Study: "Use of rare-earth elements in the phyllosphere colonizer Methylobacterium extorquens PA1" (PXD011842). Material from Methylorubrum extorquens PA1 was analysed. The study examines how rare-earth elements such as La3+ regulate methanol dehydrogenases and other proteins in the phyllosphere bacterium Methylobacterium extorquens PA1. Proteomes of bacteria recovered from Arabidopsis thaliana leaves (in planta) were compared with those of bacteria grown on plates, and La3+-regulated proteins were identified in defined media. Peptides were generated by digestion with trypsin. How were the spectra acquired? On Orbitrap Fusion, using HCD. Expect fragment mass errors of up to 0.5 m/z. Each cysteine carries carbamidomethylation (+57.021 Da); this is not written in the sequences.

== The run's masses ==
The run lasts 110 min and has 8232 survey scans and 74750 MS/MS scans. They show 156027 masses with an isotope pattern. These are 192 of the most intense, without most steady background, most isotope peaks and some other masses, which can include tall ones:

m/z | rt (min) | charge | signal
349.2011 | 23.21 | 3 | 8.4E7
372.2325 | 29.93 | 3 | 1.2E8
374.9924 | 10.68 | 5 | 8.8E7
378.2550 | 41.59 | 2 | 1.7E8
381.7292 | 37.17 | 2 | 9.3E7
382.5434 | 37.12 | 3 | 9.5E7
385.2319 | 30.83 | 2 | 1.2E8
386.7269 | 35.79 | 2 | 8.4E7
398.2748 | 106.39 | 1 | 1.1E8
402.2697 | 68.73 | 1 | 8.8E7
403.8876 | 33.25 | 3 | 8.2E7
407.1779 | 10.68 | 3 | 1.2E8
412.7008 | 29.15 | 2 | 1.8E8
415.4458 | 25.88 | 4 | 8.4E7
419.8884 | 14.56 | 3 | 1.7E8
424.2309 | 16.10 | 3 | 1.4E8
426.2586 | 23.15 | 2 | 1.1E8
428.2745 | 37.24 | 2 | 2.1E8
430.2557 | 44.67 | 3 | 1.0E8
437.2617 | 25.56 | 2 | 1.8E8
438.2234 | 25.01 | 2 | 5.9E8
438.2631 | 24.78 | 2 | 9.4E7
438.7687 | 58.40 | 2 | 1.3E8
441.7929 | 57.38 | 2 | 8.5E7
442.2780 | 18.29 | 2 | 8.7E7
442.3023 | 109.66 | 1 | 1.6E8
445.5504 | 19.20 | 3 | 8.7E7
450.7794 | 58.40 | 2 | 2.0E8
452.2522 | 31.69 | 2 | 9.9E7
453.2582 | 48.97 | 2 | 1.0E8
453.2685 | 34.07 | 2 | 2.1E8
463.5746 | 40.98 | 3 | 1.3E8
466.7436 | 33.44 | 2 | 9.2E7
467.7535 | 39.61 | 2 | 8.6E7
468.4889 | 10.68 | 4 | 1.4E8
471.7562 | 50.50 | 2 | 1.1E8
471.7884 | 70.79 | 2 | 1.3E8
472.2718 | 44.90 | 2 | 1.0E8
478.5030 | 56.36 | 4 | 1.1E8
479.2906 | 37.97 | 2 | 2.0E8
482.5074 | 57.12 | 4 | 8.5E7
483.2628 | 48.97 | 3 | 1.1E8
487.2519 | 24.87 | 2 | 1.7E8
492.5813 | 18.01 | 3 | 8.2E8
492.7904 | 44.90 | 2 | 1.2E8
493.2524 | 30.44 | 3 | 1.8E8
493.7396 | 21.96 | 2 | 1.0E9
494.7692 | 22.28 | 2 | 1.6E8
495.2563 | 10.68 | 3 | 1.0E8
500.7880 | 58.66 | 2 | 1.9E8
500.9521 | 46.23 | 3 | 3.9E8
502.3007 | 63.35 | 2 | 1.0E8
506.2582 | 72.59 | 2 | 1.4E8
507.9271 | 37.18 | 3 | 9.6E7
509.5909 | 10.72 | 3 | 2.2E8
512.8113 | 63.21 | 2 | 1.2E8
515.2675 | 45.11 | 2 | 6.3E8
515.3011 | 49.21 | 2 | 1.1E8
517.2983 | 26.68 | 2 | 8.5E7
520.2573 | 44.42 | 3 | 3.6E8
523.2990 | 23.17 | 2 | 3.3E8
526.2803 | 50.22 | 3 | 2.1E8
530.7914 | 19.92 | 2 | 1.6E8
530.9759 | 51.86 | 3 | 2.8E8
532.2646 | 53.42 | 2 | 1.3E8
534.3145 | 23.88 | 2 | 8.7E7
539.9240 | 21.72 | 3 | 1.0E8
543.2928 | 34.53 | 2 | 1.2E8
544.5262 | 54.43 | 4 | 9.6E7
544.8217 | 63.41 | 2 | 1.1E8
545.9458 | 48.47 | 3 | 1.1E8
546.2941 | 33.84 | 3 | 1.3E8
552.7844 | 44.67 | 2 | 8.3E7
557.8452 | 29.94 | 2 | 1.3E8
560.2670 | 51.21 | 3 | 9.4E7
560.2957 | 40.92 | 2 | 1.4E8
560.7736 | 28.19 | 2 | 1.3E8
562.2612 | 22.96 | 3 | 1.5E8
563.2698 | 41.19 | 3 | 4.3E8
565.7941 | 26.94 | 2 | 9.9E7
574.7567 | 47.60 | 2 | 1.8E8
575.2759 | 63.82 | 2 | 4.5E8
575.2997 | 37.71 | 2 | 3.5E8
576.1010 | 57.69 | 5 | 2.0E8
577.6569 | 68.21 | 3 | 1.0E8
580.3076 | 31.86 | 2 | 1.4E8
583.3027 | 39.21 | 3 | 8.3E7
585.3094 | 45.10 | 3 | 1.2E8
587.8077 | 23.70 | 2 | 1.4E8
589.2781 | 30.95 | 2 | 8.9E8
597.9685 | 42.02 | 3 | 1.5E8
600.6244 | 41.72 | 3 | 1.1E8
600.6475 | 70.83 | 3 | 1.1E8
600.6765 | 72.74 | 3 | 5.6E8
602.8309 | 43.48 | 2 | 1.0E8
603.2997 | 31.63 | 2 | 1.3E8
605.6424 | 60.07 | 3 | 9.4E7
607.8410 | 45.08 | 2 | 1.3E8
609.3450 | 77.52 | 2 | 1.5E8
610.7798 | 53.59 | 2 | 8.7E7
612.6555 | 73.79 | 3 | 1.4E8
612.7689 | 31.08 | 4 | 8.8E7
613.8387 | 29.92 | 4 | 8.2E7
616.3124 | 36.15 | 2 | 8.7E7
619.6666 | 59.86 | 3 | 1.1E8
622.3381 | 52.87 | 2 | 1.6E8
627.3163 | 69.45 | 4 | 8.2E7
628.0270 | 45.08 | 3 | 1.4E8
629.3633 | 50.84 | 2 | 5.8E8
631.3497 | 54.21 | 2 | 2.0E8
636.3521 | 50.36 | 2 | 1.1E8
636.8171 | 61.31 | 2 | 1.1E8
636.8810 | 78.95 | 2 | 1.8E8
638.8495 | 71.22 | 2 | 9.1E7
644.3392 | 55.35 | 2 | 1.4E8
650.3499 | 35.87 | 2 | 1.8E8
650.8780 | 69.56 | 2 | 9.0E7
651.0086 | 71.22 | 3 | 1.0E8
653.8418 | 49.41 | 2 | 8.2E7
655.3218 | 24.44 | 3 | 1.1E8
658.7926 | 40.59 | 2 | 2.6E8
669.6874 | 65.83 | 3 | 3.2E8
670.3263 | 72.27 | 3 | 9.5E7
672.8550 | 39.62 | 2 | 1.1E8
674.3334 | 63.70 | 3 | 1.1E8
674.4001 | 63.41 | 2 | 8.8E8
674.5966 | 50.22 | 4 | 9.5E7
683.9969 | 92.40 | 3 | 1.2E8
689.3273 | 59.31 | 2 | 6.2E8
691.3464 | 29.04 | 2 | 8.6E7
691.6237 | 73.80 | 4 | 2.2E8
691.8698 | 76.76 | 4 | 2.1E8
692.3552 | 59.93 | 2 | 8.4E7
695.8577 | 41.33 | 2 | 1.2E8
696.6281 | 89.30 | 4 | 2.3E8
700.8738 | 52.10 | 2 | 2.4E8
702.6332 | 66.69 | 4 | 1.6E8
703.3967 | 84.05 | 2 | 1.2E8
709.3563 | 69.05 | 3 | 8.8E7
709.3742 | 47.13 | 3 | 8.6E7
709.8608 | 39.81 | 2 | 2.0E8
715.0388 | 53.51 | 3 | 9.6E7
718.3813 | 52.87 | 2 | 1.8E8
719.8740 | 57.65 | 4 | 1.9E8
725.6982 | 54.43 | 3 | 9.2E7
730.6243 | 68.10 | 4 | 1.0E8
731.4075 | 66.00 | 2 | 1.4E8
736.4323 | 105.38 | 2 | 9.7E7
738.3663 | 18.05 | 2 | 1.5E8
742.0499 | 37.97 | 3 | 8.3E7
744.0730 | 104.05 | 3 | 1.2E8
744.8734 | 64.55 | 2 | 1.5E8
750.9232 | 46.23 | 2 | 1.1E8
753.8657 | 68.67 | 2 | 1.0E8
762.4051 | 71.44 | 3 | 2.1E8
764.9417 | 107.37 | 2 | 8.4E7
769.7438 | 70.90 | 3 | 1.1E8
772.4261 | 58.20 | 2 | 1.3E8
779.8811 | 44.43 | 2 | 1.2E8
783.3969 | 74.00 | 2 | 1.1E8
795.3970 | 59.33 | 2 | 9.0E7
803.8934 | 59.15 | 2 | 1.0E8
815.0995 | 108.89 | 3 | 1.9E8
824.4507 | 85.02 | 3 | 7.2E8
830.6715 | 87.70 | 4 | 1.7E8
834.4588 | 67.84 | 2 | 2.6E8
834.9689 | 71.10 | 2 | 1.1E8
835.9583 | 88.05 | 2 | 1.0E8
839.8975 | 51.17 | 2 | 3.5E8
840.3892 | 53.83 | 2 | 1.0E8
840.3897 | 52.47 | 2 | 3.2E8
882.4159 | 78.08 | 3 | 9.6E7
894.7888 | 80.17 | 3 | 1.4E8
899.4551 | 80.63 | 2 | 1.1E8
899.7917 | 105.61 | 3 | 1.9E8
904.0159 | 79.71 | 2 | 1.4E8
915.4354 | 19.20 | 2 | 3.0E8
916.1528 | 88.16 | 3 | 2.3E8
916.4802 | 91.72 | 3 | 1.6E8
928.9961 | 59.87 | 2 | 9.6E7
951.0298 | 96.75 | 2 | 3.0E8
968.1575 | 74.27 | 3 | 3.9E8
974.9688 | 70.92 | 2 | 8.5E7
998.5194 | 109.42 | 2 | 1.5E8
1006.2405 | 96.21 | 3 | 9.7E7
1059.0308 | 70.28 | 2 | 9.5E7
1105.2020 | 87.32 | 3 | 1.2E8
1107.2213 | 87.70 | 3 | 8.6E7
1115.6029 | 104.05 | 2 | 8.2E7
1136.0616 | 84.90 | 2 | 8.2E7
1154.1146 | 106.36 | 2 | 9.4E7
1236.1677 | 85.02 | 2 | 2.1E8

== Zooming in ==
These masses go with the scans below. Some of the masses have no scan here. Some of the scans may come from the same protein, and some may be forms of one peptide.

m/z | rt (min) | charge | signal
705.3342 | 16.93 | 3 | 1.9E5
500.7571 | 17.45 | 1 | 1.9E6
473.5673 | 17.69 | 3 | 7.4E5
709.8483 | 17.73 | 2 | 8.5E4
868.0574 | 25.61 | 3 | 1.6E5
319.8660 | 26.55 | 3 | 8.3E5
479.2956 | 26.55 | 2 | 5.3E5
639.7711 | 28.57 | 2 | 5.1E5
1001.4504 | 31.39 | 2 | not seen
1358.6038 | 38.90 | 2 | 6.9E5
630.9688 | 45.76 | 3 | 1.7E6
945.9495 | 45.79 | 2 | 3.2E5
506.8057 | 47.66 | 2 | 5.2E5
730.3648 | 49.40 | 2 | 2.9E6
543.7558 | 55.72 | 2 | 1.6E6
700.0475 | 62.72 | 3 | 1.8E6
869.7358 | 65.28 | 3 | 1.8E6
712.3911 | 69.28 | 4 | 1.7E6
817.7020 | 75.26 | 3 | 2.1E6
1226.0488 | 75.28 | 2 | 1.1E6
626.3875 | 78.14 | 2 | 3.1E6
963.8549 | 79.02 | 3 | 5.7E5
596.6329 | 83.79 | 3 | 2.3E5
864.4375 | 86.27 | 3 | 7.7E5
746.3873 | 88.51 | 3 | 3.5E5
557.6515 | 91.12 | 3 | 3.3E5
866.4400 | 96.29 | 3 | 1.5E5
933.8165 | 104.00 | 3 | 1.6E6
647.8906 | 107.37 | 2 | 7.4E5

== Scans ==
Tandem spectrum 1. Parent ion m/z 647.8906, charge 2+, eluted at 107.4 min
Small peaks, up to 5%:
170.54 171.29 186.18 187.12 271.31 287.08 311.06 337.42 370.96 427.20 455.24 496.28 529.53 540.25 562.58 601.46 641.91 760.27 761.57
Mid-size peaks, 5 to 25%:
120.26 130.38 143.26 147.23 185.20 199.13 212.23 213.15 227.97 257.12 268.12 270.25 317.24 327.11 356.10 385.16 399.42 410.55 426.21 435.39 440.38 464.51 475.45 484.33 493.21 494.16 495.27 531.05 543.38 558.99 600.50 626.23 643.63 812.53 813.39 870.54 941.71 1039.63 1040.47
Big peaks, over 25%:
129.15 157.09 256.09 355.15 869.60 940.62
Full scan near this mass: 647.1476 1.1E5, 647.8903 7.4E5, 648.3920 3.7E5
Possible sequences:
1. [Carbamyl]-IVVAGPGDLLGLK (90%)
Labelled peaks:
- b2, 256.09
- y9, 869.60
- b3, 355.15
- y10, 940.62
- b1, 157.09
- a1, 129.15
- y8, 812.53
- y11, 1039.63
- y9 isotope, 870.54
- a3, 327.11
- y5, 543.38
- b3 isotope, 356.10
- y10 isotope, 941.71
- y9++, 435.39
- b4, 426.21
- y8 isotope, 813.39
- y3, 317.24
- y1, 147.23
- y11 isotope, 1040.47
- a5, 455.24

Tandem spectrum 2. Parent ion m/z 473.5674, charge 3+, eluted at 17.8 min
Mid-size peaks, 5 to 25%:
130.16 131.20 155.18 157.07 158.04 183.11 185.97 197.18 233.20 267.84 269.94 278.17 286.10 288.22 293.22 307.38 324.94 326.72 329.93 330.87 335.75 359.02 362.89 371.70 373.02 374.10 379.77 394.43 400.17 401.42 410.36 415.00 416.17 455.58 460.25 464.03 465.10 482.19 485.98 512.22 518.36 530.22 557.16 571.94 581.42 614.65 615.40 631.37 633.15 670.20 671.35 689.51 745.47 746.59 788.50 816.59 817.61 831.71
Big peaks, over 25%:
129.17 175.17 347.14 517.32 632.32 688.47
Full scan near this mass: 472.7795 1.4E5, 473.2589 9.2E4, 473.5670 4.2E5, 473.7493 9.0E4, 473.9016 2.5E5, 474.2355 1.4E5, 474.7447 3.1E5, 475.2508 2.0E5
Possible sequences:
1. AGKGSETGVDGIGDR (99%)
Labelled peaks:
- y6, 632.32
- y5, 517.32
- y3, 347.14
- b2 or b3++, 129.17
- b8, 688.47
- y1, 175.17
- b8 isotope, 689.51
- y6 isotope, 633.15
- y5 isotope, 518.36
- y4, 460.25
- b6, 530.22
- b7-H2O++, 307.38
- b9++, 394.43
- b8-H2O++, 335.75
- b7, 631.37
- y8, 788.50
- b6-H2O, 512.22

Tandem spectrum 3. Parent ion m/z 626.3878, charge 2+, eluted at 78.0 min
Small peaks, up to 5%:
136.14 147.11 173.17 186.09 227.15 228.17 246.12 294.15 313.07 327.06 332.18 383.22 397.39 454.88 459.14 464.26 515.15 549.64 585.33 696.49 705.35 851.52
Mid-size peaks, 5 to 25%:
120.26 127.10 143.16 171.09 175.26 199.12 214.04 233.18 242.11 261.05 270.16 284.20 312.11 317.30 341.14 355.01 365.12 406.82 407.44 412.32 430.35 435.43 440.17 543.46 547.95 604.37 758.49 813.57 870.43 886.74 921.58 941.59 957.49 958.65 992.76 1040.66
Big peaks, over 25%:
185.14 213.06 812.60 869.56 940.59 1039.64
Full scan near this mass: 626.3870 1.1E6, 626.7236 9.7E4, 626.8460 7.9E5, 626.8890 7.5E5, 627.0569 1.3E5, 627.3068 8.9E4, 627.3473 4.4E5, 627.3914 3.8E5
Relative to scan 1, this peptide measures about 43.01 Da lighter. The peaks in common include scan 1's y1, y3, y5, y8, y9, y9++, y10 and y11. Moved by the same mass: that scan's b2 to 213.06, b4 to 383.22.
Possible sequences:
1. IVVAGPGDLLGLK (99%)
Labelled peaks:
- b2, 213.06
- a2, 185.14
- y9, 869.56
- y10, 940.59
- y11, 1039.64
- y8, 812.60
- y9++, 435.43
- y9 isotope, 870.43
- y10 isotope, 941.59
- y11 isotope, 1040.66
- y8++, 406.82
- b11, 992.76
- y8 isotope, 813.57
- y5, 543.46
- y3, 317.30
- y4, 430.35
- a3, 284.20
- y1, 147.11
- y9-H2O, 851.52
- b4, 383.22

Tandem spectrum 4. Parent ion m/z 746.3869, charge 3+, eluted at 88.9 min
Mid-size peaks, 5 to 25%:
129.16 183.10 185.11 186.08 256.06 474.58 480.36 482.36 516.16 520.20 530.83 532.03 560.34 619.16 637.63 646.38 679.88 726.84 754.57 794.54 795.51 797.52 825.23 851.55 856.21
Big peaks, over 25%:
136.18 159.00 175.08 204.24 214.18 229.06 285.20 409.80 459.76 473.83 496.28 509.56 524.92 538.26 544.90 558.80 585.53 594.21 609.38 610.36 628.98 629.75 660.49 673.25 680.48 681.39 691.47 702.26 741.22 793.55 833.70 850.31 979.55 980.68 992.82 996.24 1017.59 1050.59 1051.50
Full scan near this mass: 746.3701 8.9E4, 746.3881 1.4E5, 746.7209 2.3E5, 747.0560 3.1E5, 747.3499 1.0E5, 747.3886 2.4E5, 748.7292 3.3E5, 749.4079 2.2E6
Possible sequences:
1. YREVGAAAQAVAAWLAANGYGK (99%)
Labelled peaks:
- y7, 680.48
- b10++, 509.56
- b9++, 473.83
- b8++, 409.80
- imm. W, 159.00
- b11++, 558.80
- y5, 538.26
- imm. Y, 136.18
- y6, 609.38
- b10 or b20++, 1017.59
- y9, 979.55
- y8, 793.55
- y2, 204.24
- b12++, 594.21
- y7 isotope, 681.39
- y10, 1050.59
- b12-H2O++, 585.53
- y1-H2O, 129.16
- y13++, 646.38

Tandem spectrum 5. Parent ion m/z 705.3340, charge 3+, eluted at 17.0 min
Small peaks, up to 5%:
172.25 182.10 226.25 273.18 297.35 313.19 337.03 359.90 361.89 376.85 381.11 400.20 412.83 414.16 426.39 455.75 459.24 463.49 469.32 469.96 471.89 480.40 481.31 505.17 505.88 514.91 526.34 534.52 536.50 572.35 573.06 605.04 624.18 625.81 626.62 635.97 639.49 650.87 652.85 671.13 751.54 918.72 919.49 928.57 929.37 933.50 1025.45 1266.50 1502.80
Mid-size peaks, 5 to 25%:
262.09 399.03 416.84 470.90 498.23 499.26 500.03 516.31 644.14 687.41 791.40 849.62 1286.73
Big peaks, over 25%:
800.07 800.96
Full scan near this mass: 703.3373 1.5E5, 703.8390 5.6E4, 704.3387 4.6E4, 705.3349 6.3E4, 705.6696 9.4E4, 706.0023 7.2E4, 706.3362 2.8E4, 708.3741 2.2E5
Possible sequences:
1. SGNTGVPGASPAAEGNKNQDSR (99%)
Labelled peaks:
- y16++, 800.07
- y12++, 644.14
- b6-H2O, 498.23
- y2, 262.09
- b5, 416.84
- y13++, 687.41
- b6, 516.31
- y12, 1286.73
- y17++, 849.62
- y19++, 928.57
- y4, 505.17
- y15++, 751.54

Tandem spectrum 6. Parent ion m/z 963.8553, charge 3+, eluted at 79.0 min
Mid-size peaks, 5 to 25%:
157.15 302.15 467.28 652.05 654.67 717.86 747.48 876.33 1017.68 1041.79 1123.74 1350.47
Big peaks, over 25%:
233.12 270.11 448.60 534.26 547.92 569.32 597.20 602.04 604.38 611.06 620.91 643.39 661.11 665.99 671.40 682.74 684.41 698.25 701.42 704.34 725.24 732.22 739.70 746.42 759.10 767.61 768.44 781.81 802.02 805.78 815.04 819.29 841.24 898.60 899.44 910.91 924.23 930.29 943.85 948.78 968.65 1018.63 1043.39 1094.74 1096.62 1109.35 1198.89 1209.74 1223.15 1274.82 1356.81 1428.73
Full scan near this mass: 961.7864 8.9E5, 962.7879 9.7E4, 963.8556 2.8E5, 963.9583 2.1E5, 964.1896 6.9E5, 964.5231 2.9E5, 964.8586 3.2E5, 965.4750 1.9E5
Possible sequences: unidentified

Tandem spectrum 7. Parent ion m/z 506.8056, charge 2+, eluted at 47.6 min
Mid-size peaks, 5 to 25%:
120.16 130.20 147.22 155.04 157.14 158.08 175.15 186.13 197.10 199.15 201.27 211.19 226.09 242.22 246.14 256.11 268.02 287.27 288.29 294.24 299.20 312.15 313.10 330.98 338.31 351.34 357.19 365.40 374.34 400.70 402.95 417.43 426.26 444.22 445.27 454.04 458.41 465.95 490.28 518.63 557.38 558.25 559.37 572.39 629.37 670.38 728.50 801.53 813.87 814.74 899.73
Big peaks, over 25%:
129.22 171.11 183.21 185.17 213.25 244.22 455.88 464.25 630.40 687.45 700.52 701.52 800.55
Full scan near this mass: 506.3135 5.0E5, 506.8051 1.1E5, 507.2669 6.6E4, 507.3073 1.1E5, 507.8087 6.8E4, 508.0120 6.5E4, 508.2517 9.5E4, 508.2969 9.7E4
Possible sequences:
1. IVIQDSLPK (99%)
Labelled peaks:
- a2, 185.17
- b2, 213.25
- y7, 800.55
- y1-H2O, 129.22
- y2, 244.22
- y6, 687.45
- y7 isotope, 801.53
- y1, 147.22
- y5, 559.37
- y8, 899.73
- y4, 444.22
- y6-NH3, 670.38
- y3, 357.19
- y4-H2O, 426.26

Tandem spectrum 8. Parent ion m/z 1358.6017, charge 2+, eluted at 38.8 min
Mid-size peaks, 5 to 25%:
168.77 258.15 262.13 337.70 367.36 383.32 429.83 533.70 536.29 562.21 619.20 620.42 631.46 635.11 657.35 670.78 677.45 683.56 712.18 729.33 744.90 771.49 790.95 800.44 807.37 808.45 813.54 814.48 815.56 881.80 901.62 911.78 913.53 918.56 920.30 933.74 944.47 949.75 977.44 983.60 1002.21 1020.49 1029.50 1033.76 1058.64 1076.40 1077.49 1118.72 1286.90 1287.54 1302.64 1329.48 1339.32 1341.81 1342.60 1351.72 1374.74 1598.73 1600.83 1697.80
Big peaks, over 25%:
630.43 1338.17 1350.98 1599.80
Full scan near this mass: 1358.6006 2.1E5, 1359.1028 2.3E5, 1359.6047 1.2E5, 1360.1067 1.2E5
Possible sequences: unassigned

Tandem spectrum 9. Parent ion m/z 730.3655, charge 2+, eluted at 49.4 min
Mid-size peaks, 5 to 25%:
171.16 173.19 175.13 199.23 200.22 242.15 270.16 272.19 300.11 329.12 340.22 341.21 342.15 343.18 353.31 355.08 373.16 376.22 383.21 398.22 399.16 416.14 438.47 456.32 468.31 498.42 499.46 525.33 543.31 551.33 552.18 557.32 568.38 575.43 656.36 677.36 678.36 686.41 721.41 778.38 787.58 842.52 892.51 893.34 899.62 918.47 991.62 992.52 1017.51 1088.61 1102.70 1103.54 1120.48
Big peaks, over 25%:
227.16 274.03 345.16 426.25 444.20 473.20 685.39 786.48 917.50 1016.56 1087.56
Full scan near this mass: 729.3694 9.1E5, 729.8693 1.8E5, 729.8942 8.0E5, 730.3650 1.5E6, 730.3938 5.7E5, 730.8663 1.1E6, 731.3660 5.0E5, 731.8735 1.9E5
Possible sequences:
1. TGDVAVMTPDGQIR (99%)
Labelled peaks:
- y8, 917.50
- y6, 685.39
- y7, 786.48
- b3, 274.03
- b5, 444.20
- y9, 1016.56
- a4, 345.16
- y10, 1087.56
- y4, 473.20
- b5-H2O, 426.25
- y8 isotope, 918.47
- b4, 373.16
- b6-H2O, 525.33
- b6, 543.31
- y9 isotope, 1017.51
- y6 isotope, 686.41
- y3-NH3, 399.16
- y3-H2O, 398.22
- y7 isotope, 787.58
- b4-H2O, 355.08
- y10 isotope, 1088.61
- b7-H2O, 656.36
- y4-NH3, 456.32
- y2-H2O, 270.16
- y1, 175.13
- p-H2O++, 721.41

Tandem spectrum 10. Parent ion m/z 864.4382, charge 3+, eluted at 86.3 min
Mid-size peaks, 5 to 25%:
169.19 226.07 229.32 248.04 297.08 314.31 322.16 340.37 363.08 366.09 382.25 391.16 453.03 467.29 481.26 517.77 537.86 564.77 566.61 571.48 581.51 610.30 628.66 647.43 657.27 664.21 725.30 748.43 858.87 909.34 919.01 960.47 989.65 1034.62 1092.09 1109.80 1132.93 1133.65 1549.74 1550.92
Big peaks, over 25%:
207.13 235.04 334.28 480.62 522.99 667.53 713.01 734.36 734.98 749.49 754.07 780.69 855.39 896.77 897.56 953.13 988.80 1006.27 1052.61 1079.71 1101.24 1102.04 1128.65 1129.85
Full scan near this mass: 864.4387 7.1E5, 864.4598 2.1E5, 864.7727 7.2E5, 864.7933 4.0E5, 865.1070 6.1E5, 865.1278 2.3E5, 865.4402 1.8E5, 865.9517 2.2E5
Possible sequences:
1. SFVGPGAALEITATLEHDGSGYAVTK (99%)
Labelled peaks:
- y18++, 953.13
- y23++, 1129.85
- y17++, 896.77
- a2, 207.13
- b2, 235.04
- y21++, 1052.61
- y22++, 1101.24
- y19++, 988.80
- b21++, 1006.27
- b3, 334.28
- b4, 391.16
- y2, 248.04
- y22-H2O++, 1092.09
- p-H2O+++, 858.87
- y7 or y14++, 725.30
- y15, 1549.74
- y15 isotope, 1550.92
- y10, 1034.62
- y5, 581.51

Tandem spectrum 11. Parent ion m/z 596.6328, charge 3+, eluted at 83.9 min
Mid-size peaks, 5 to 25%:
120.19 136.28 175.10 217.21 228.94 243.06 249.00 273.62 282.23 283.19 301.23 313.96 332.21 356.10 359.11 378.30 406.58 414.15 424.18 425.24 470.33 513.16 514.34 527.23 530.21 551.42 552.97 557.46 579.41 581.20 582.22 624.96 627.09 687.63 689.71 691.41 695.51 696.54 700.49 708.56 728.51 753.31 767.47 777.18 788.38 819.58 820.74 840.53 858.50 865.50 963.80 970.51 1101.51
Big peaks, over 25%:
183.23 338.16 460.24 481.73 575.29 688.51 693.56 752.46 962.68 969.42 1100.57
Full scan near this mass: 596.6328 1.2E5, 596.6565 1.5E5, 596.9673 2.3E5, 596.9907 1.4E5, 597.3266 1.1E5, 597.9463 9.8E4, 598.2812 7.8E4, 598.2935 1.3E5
Possible sequences:
1. MRLEYFEMIDSVVR (99%)
Labelled peaks:
- y5, 575.29
- y6, 688.51
- y4, 460.24
- b7, 969.42
- b8, 1100.57
- b5, 693.56
- b6, 840.53
- y7, 819.58
- imm. F, 120.19
- imm. Y, 136.28
- b7 isotope, 970.51
- y1, 175.10
- b4, 530.21
- y5-H2O, 557.46
- b11++, 708.56
- b8 isotope, 1101.51

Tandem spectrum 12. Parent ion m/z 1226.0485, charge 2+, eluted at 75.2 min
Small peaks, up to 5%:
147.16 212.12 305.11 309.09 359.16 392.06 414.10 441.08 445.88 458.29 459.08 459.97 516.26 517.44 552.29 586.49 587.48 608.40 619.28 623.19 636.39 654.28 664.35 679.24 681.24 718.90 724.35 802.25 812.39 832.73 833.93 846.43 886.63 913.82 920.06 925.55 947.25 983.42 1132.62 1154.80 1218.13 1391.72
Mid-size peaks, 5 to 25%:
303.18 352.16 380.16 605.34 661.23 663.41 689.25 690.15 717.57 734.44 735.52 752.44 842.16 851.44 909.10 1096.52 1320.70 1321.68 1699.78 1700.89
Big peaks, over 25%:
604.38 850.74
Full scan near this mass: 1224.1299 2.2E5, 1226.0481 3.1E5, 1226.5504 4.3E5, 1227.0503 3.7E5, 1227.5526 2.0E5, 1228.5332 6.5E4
Possible sequences:
1. GSCATGFAPPNAPCACDIPGFGVK (90%)
Labelled peaks:
- y16++, 850.74
- y6, 604.38
- b8-H2O, 734.44
- y12, 1320.70
- y6 isotope, 605.34
- y7, 717.57
- b8-H2O isotope, 735.52
- b8, 752.44
- y16 isotope, 1700.89
- y16, 1699.78
- y3, 303.18
- b7-H2O, 663.41
- y12 isotope, 1321.68
- y13, 1391.72
- b3, 305.11
- b7, 681.24
- a8, 724.35
- y1, 147.16
- y6-NH3, 587.48
- y6-H2O, 586.49
- b6-H2O, 516.26

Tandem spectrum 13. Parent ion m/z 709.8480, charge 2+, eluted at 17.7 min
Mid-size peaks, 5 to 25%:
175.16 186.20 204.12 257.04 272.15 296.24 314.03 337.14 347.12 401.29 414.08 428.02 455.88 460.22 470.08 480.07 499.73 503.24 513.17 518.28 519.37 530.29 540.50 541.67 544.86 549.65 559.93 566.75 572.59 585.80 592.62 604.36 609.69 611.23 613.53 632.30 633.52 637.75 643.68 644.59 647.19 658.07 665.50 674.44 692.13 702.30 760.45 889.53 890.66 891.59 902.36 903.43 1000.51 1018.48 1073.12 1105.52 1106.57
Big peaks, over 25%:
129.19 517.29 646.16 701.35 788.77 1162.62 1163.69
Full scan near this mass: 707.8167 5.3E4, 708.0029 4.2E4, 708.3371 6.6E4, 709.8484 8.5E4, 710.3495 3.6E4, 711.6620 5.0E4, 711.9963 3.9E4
The same neutral mass as scan 2, at another charge and at about the same time. Recurring here: scan 2's b6, y1, y3, y4, y5 and y6.
Possible sequences:
1. AGKGSETGVDGIGDR (99%)
Labelled peaks:
- y13++, 646.16
- b2, 129.19
- y5, 517.29
- y12, 1162.62
- b6, 530.29
- y9, 889.53
- y6, 632.30
- y1, 175.16
- y11, 1105.52
- b4-H2O, 296.24
- y14++, 674.44
- y3, 347.12
- y5 isotope, 518.28
- y11 isotope, 1106.57
- y10-H2O, 1000.51
- y10, 1018.48
- y2-H2O, 272.15
- b5, 401.29
- b10, 902.36
- b6-NH3, 513.17
- y4, 460.22

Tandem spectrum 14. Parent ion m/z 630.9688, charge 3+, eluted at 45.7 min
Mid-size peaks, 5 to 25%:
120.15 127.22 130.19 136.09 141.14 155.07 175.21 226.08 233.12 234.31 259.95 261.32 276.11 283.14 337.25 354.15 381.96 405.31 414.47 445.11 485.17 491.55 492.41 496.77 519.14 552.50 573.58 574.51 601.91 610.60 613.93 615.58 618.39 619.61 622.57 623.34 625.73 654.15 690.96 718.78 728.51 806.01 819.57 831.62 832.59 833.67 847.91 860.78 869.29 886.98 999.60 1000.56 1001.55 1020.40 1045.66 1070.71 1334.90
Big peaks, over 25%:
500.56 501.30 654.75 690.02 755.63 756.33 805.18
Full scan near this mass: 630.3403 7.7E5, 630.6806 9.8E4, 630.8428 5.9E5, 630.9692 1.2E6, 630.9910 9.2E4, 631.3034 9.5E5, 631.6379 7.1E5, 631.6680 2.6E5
Possible sequences:
1. GPQVMAGYWNRPEETR (99%)
Labelled peaks:
- y13++, 805.18
- y12++, 755.63
- y11++, 690.02
- y10++, 654.75
- b3, 283.14
- y14++, 869.29
- y9++, 625.73
- y1, 175.21
- y2, 276.11
- b4, 381.96
- b2, 155.07
- a4, 354.15
- y3, 405.31
- imm. Y, 136.09

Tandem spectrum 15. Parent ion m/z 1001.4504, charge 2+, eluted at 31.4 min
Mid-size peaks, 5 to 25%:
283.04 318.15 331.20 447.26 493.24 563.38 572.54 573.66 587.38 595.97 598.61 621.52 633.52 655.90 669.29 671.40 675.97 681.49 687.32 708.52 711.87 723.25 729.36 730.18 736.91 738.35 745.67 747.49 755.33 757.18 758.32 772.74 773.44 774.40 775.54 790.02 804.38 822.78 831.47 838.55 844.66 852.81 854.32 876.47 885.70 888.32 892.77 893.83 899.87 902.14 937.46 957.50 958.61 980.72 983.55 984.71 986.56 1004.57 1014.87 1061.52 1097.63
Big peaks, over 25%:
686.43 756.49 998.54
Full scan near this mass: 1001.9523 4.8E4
Possible sequences:
1. GEMGGGSGNTGVPGASPAAEGNK (90%)
Labelled peaks:
- y11, 998.54
- y7, 686.43
- y8-NH3, 756.49
- y8-H2O, 755.33
- y4, 447.26
- b9-NH3, 730.18
- b12, 1004.57
- b11-NH3, 888.32
- y9, 844.66
- y8, 773.44
- b12-H2O, 986.56
- y12, 1097.63
- y7 isotope, 687.32
- y7-NH3, 669.29
- b10-NH3, 831.47
- b9-H2O, 729.36
- b9, 747.49

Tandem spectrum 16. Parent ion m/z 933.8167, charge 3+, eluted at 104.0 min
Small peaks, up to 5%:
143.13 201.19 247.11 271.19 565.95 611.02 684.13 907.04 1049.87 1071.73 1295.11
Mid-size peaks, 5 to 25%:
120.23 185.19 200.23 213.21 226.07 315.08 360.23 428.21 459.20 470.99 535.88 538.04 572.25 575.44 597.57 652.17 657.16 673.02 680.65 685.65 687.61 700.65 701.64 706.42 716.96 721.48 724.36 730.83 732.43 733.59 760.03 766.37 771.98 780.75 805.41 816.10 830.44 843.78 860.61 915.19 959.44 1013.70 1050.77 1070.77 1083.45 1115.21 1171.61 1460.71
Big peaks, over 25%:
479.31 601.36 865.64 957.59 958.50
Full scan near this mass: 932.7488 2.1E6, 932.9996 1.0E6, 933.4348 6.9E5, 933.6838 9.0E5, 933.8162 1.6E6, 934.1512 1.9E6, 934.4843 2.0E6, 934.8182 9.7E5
Possible sequences:
1. VLFVLENFCHTVAQALPQMPSLER (99%)
Labelled peaks:
- y8, 957.59
- y8 isotope, 958.50
- y8++, 479.31
- b15++, 865.64
- y5, 601.36
- y6, 732.43
- b2, 213.21
- b4, 459.20
- b3, 360.23
- b12-H2O++, 721.48
- b5, 572.25
- b13++, 766.37
- b12++, 730.83
- b6, 701.64
- y9, 1070.77
- a2, 185.19
- y9++, 535.88
- imm. F, 120.23
- y6 isotope, 733.59
- y7, 860.61
- y9 isotope, 1071.73

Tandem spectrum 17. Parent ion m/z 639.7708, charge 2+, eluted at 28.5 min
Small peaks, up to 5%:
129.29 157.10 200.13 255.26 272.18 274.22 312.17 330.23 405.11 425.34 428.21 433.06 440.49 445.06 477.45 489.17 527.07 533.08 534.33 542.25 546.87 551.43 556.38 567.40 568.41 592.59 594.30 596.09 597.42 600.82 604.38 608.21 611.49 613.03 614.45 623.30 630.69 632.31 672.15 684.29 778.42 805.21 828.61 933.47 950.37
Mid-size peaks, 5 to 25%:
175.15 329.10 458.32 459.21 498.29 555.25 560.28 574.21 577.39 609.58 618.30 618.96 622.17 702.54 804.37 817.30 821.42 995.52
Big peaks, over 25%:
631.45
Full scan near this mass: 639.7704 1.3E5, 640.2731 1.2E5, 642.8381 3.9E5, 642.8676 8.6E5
Possible sequences:
1. [Carbamyl]-RFDDEDEGPR (85%)
Labelled peaks:
- y4, 458.32
- b6-NH3, 804.37
- y3 or b2-H2O, 329.10
- b6, 821.42
- b4, 577.39
- b4-NH3, 560.28
- y5-H2O, 555.25
- y7, 817.30
- y1, 175.15
- y4 isotope, 459.21
- b7, 950.37
- b1, 200.13
- y2, 272.18
- y2-NH3, 255.26
- b7-NH3, 933.47
- y6-H2O, 684.29
- b6-NH3 isotope, 805.21

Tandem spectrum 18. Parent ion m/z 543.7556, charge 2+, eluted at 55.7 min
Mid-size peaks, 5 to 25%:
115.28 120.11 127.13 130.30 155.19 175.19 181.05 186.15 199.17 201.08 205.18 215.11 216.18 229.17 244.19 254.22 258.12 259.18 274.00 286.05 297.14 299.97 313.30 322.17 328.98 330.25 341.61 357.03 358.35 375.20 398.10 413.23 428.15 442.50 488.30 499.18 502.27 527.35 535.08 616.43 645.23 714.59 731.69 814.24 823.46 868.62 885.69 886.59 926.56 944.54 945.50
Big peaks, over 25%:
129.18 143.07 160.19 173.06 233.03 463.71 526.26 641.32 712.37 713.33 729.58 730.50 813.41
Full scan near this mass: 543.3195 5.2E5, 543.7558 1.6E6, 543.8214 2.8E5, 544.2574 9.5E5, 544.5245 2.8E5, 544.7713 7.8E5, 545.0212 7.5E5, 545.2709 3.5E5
Possible sequences:
1. AAMTADGFFR (99%)
Labelled peaks:
- y6, 712.37
- y7, 813.41
- y4, 526.26
- y5, 641.32
- y8-H2O++, 463.71
- b2, 143.07
- y6 isotope, 713.33
- y8, 944.54
- y7 isotope, 814.24
- y1, 175.19
- b4, 375.20
- y8 isotope, 945.50
- b3, 274.00
- y2, 322.17
- b5-H2O, 428.15
- y4 isotope, 527.35
- imm. F, 120.11

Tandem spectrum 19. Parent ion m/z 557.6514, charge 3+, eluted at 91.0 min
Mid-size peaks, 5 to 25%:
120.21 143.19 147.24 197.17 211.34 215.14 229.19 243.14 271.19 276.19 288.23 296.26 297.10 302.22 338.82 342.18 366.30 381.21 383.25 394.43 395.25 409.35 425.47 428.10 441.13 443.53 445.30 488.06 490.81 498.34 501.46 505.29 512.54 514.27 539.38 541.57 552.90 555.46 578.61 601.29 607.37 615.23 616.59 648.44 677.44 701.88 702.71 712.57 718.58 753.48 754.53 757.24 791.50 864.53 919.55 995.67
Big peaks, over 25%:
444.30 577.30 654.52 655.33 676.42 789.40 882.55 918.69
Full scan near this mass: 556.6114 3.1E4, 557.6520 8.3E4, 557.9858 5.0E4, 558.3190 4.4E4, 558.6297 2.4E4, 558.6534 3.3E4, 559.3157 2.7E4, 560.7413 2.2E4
Possible sequences:
1. KTDVPLVELVGMLEK (99%)
Labelled peaks:
- y5, 577.30
- b6, 654.52
- y8, 918.69
- y6, 676.42
- b8, 882.55
- y7, 789.40
- b6 isotope, 655.33
- b4, 444.30
- y1, 147.24
- b7, 753.48
- y6 isotope, 677.44
- y8 isotope, 919.55
- b9++, 498.34
- b4 isotope, 445.30
- b9, 995.67
- b5++, 271.19
- y2, 276.19

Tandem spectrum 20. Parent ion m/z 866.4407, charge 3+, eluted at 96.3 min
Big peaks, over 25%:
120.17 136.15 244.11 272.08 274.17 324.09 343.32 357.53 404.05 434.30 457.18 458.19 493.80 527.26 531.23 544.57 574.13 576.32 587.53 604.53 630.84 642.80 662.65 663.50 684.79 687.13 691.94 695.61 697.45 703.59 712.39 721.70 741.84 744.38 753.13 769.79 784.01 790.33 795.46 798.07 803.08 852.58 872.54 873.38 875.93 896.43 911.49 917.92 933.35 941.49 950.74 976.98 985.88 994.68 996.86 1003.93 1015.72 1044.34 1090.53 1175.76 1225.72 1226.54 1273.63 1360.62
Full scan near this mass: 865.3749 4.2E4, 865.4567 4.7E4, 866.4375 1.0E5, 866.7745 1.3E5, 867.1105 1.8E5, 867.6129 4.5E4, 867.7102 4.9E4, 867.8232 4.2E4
Possible sequences:
1. IGTVDFSNVEYVVGGGMAVQSAVAAR (90%)
Labelled peaks:
- y6, 574.13
- b16++, 798.07
- y9, 872.54
- imm. F, 120.17
- imm. Y, 136.15
- b11, 1225.72
- b11 isotope, 1226.54
- b9, 933.35
- y9 isotope, 873.38
- b3, 272.08
- y15++, 687.13
- y14, 1273.63
- b15++, 769.79
- b13++, 712.39

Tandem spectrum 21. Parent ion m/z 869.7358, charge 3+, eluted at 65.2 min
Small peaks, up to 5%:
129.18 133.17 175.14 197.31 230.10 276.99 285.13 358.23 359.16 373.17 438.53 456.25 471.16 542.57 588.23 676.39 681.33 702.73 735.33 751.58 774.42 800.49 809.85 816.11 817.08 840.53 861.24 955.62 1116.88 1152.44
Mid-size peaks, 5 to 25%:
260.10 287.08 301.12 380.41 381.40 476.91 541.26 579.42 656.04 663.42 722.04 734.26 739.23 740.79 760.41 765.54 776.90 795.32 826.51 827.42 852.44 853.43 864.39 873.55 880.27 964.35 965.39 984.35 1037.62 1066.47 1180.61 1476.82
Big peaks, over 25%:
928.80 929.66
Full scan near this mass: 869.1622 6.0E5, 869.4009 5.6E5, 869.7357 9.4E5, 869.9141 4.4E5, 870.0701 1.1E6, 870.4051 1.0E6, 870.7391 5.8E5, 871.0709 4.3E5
Compared with scan 12, the neutral mass is about 156.10 Da heavier. The peaks in common include that scan's b7. Shifted by that mass, divided by the ion's charge: scan 12's y6 to 760.41 (y7 here), y7 to 873.55 (y8 here), y12 to 1476.82 (y13 here), y16++ to 928.80 (y17++ here).
Possible sequences:
1. GSCATGFAPPNAPCACDIPGFGVKR (99%)
Labelled peaks:
- y17++, 928.80
- y18++ or b19-H2O++, 964.35
- y13++, 739.23
- b8-H2O, 734.26
- y13, 1476.82
- y7, 760.41
- b3-H2O, 287.08
- y8, 873.55
- y19++, 1037.62
- y6, 663.42
- b4-H2O, 358.23
- b8-H2O isotope, 735.33
- y14++, 774.42
- b7, 681.33
- y1, 175.14

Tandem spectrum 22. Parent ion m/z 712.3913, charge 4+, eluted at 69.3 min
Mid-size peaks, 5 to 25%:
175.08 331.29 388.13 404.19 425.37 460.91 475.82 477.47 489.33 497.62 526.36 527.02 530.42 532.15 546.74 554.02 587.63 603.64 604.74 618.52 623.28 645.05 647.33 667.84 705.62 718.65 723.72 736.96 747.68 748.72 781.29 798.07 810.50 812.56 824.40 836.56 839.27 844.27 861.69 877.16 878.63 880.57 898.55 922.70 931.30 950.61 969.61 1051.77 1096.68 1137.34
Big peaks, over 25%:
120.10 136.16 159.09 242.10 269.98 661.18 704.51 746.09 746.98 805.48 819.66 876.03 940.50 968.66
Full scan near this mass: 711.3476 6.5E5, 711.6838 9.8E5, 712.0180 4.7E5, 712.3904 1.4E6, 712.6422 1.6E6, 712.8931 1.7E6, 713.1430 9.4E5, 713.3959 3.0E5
Possible sequences:
1. GLKRPSVAIEPGDVAFLQYTGGTTGIAK (99%)
Labelled peaks:
- b15++, 746.09
- b16++, 819.66
- b13++, 661.18
- y8, 704.51
- imm. F, 120.10
- imm. Y, 136.16
- b18++, 940.50
- b17++, 876.03
- y9, 805.48
- y10, 968.66
- b10, 1051.77
- y8 isotope, 705.62
- b10++, 526.36
- b9, 922.70
- y3, 331.29
- y7, 647.33
- y18++, 898.55
- y5, 489.33
- b12++, 603.64
- y11, 1096.68
- y10-H2O, 950.61

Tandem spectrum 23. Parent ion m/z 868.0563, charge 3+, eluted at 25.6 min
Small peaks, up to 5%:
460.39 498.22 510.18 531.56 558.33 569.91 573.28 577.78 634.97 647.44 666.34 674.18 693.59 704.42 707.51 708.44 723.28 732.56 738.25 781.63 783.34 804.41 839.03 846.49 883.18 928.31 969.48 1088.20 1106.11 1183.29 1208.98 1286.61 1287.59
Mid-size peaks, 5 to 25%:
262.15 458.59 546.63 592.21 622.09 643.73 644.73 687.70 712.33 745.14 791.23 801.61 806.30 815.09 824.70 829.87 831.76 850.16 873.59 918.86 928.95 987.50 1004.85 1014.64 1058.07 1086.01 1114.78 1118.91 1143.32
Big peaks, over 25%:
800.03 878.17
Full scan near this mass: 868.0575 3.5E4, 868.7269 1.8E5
Possible sequences:
1. GEMGGGSGNTGVPGASPAAEGNKNQDSR (90%)
Labelled peaks:
- y16++, 800.03
- y18++, 878.17
- y25++, 1143.32
- y16-H2O++, 791.23
- y24++, 1114.78
- y8, 918.86
- b12, 1004.85
- y10, 1118.91
- y26++, 1208.98
- y14++, 723.28

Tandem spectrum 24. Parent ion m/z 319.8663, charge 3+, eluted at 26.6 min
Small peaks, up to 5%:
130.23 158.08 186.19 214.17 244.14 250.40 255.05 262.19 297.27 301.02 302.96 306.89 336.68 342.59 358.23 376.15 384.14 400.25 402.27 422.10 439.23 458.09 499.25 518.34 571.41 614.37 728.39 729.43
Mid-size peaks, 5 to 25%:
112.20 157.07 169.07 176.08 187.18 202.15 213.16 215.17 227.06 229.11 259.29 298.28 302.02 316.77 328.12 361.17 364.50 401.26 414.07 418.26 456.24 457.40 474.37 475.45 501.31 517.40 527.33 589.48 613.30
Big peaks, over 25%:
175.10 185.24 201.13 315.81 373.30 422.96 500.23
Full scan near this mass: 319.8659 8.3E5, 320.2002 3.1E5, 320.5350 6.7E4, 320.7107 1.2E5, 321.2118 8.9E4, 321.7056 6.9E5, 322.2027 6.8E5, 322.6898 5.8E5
Possible sequences:
1. IVDLVSRR (99%)
Labelled peaks:
- y5++, 315.81
- y1, 175.10
- y6++, 373.30
- y7++, 422.96
- a2, 185.24
- y4-NH3, 500.23
- y3-NH3, 401.26
- y3, 418.26
- y4++, 259.29
- y4-NH3 isotope, 501.31
- y4, 517.40
- b3, 328.12
- b2, 213.16
- y3-NH3 isotope, 402.27

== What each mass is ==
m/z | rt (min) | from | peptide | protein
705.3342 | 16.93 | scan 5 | SGNTGVPGASPAAEGNKNQDSR | Lipoprotein (A0AAX3WDE1)
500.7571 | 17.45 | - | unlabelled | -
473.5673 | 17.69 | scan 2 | AGKGSETGVDGIGDR | Long-chain-fatty-acid--CoA ligase (A0AAX3WDN1)
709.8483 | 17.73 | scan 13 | AGKGSETGVDGIGDR | Long-chain-fatty-acid--CoA ligase (A0AAX3WDN1)
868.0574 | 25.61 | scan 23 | GEMGGGSGNTGVPGASPAAEGNKNQDSR | Lipoprotein (A0AAX3WDE1)
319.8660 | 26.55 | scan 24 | IVDLVSRR | Long-chain-fatty-acid--CoA ligase (A0AAX3WDN1)
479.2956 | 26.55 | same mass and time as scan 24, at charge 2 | IVDLVSRR | Long-chain-fatty-acid--CoA ligase (A0AAX3WDN1)
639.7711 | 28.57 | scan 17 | [Carbamyl]-RFDDEDEGPR | Uncharacterized protein (A0AAX3WN23)
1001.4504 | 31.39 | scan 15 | GEMGGGSGNTGVPGASPAAEGNK | Lipoprotein (A0AAX3WDE1)
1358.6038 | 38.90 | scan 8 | unlabelled | -
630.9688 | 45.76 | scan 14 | GPQVMAGYWNRPEETR | Long-chain-fatty-acid--CoA ligase (A0AAX3WDN1)
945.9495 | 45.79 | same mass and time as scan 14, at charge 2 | GPQVMAGYWNRPEETR | Long-chain-fatty-acid--CoA ligase (A0AAX3WDN1)
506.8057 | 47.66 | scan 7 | IVIQDSLPK | Long-chain-fatty-acid--CoA ligase (A0AAX3WDN1)
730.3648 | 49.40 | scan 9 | TGDVAVMTPDGQIR | Long-chain-fatty-acid--CoA ligase (A0AAX3WDN1)
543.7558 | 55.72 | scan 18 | AAMTADGFFR | Long-chain-fatty-acid--CoA ligase (A0AAX3WDN1)
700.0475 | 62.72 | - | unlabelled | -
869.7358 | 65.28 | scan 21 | GSCATGFAPPNAPCACDIPGFGVKR | Uncharacterized protein (A0AAX3WN23)
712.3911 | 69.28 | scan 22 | GLKRPSVAIEPGDVAFLQYTGGTTGIAK | Long-chain-fatty-acid--CoA ligase (A0AAX3WDN1)
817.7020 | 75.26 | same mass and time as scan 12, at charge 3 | GSCATGFAPPNAPCACDIPGFGVK | Uncharacterized protein (A0AAX3WN23)
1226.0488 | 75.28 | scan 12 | GSCATGFAPPNAPCACDIPGFGVK | Uncharacterized protein (A0AAX3WN23)
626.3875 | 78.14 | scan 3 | IVVAGPGDLLGLK | Long-chain-fatty-acid--CoA ligase (A0AAX3WDN1)
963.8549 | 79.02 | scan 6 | unlabelled | -
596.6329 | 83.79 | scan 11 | MRLEYFEMIDSVVR | Beta-hydroxyacyl-(Acyl-carrier-protein) dehydratase (FabZ-like) (A0A1S1P5D7)
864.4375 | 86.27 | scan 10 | SFVGPGAALEITATLEHDGSGYAVTK | Beta-hydroxyacyl-(Acyl-carrier-protein) dehydratase (FabZ-like) (A0A1S1P5D7)
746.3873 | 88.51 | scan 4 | YREVGAAAQAVAAWLAANGYGK | Long-chain-fatty-acid--CoA ligase (A0AAX3WDN1)
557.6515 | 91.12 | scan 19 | KTDVPLVELVGMLEK | kup
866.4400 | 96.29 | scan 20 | IGTVDFSNVEYVVGGGMAVQSAVAAR | Long-chain-fatty-acid--CoA ligase (A0AAX3WDN1)
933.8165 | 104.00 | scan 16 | VLFVLENFCHTVAQALPQMPSLER | Long-chain-fatty-acid--CoA ligase (A0AAX3WDN1)
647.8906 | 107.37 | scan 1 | [Carbamyl]-IVVAGPGDLLGLK | Long-chain-fatty-acid--CoA ligase (A0AAX3WDN1)

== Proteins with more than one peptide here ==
- Scans 1, 2, 3, 4, 7, 9, 13, 14, 16, 18, 20, 22 and 24: 11 peptides of Long-chain-fatty-acid--CoA ligase (KEC54_20595, A0AAX3WDN1, Methylorubrum extorquens). These scans cover residues 57-93, 141-177, 180-187, 214-241, 339-364, 431-470 and 551-559 of its 578 residues.
- Scans 5, 15 and 23: 3 peptides of Lipoprotein (KEC54_19145, A0AAX3WDE1, Methylorubrum extorquens). These scans cover residues 58-85 of its 92 residues.
- Scans 10 and 11: 2 peptides of Beta-hydroxyacyl-(Acyl-carrier-protein) dehydratase (FabZ-like) (BK022_12925, A0A1S1P5D7, Methylorubrum extorquens). These scans cover residues 1-14 and 84-109 of its 154 residues.
- Scans 12, 17 and 21: 3 peptides of Uncharacterized protein (KEC54_11405, A0AAX3WN23, Methylorubrum extorquens). These scans cover residues 69-78 and 97-121 of its 126 residues.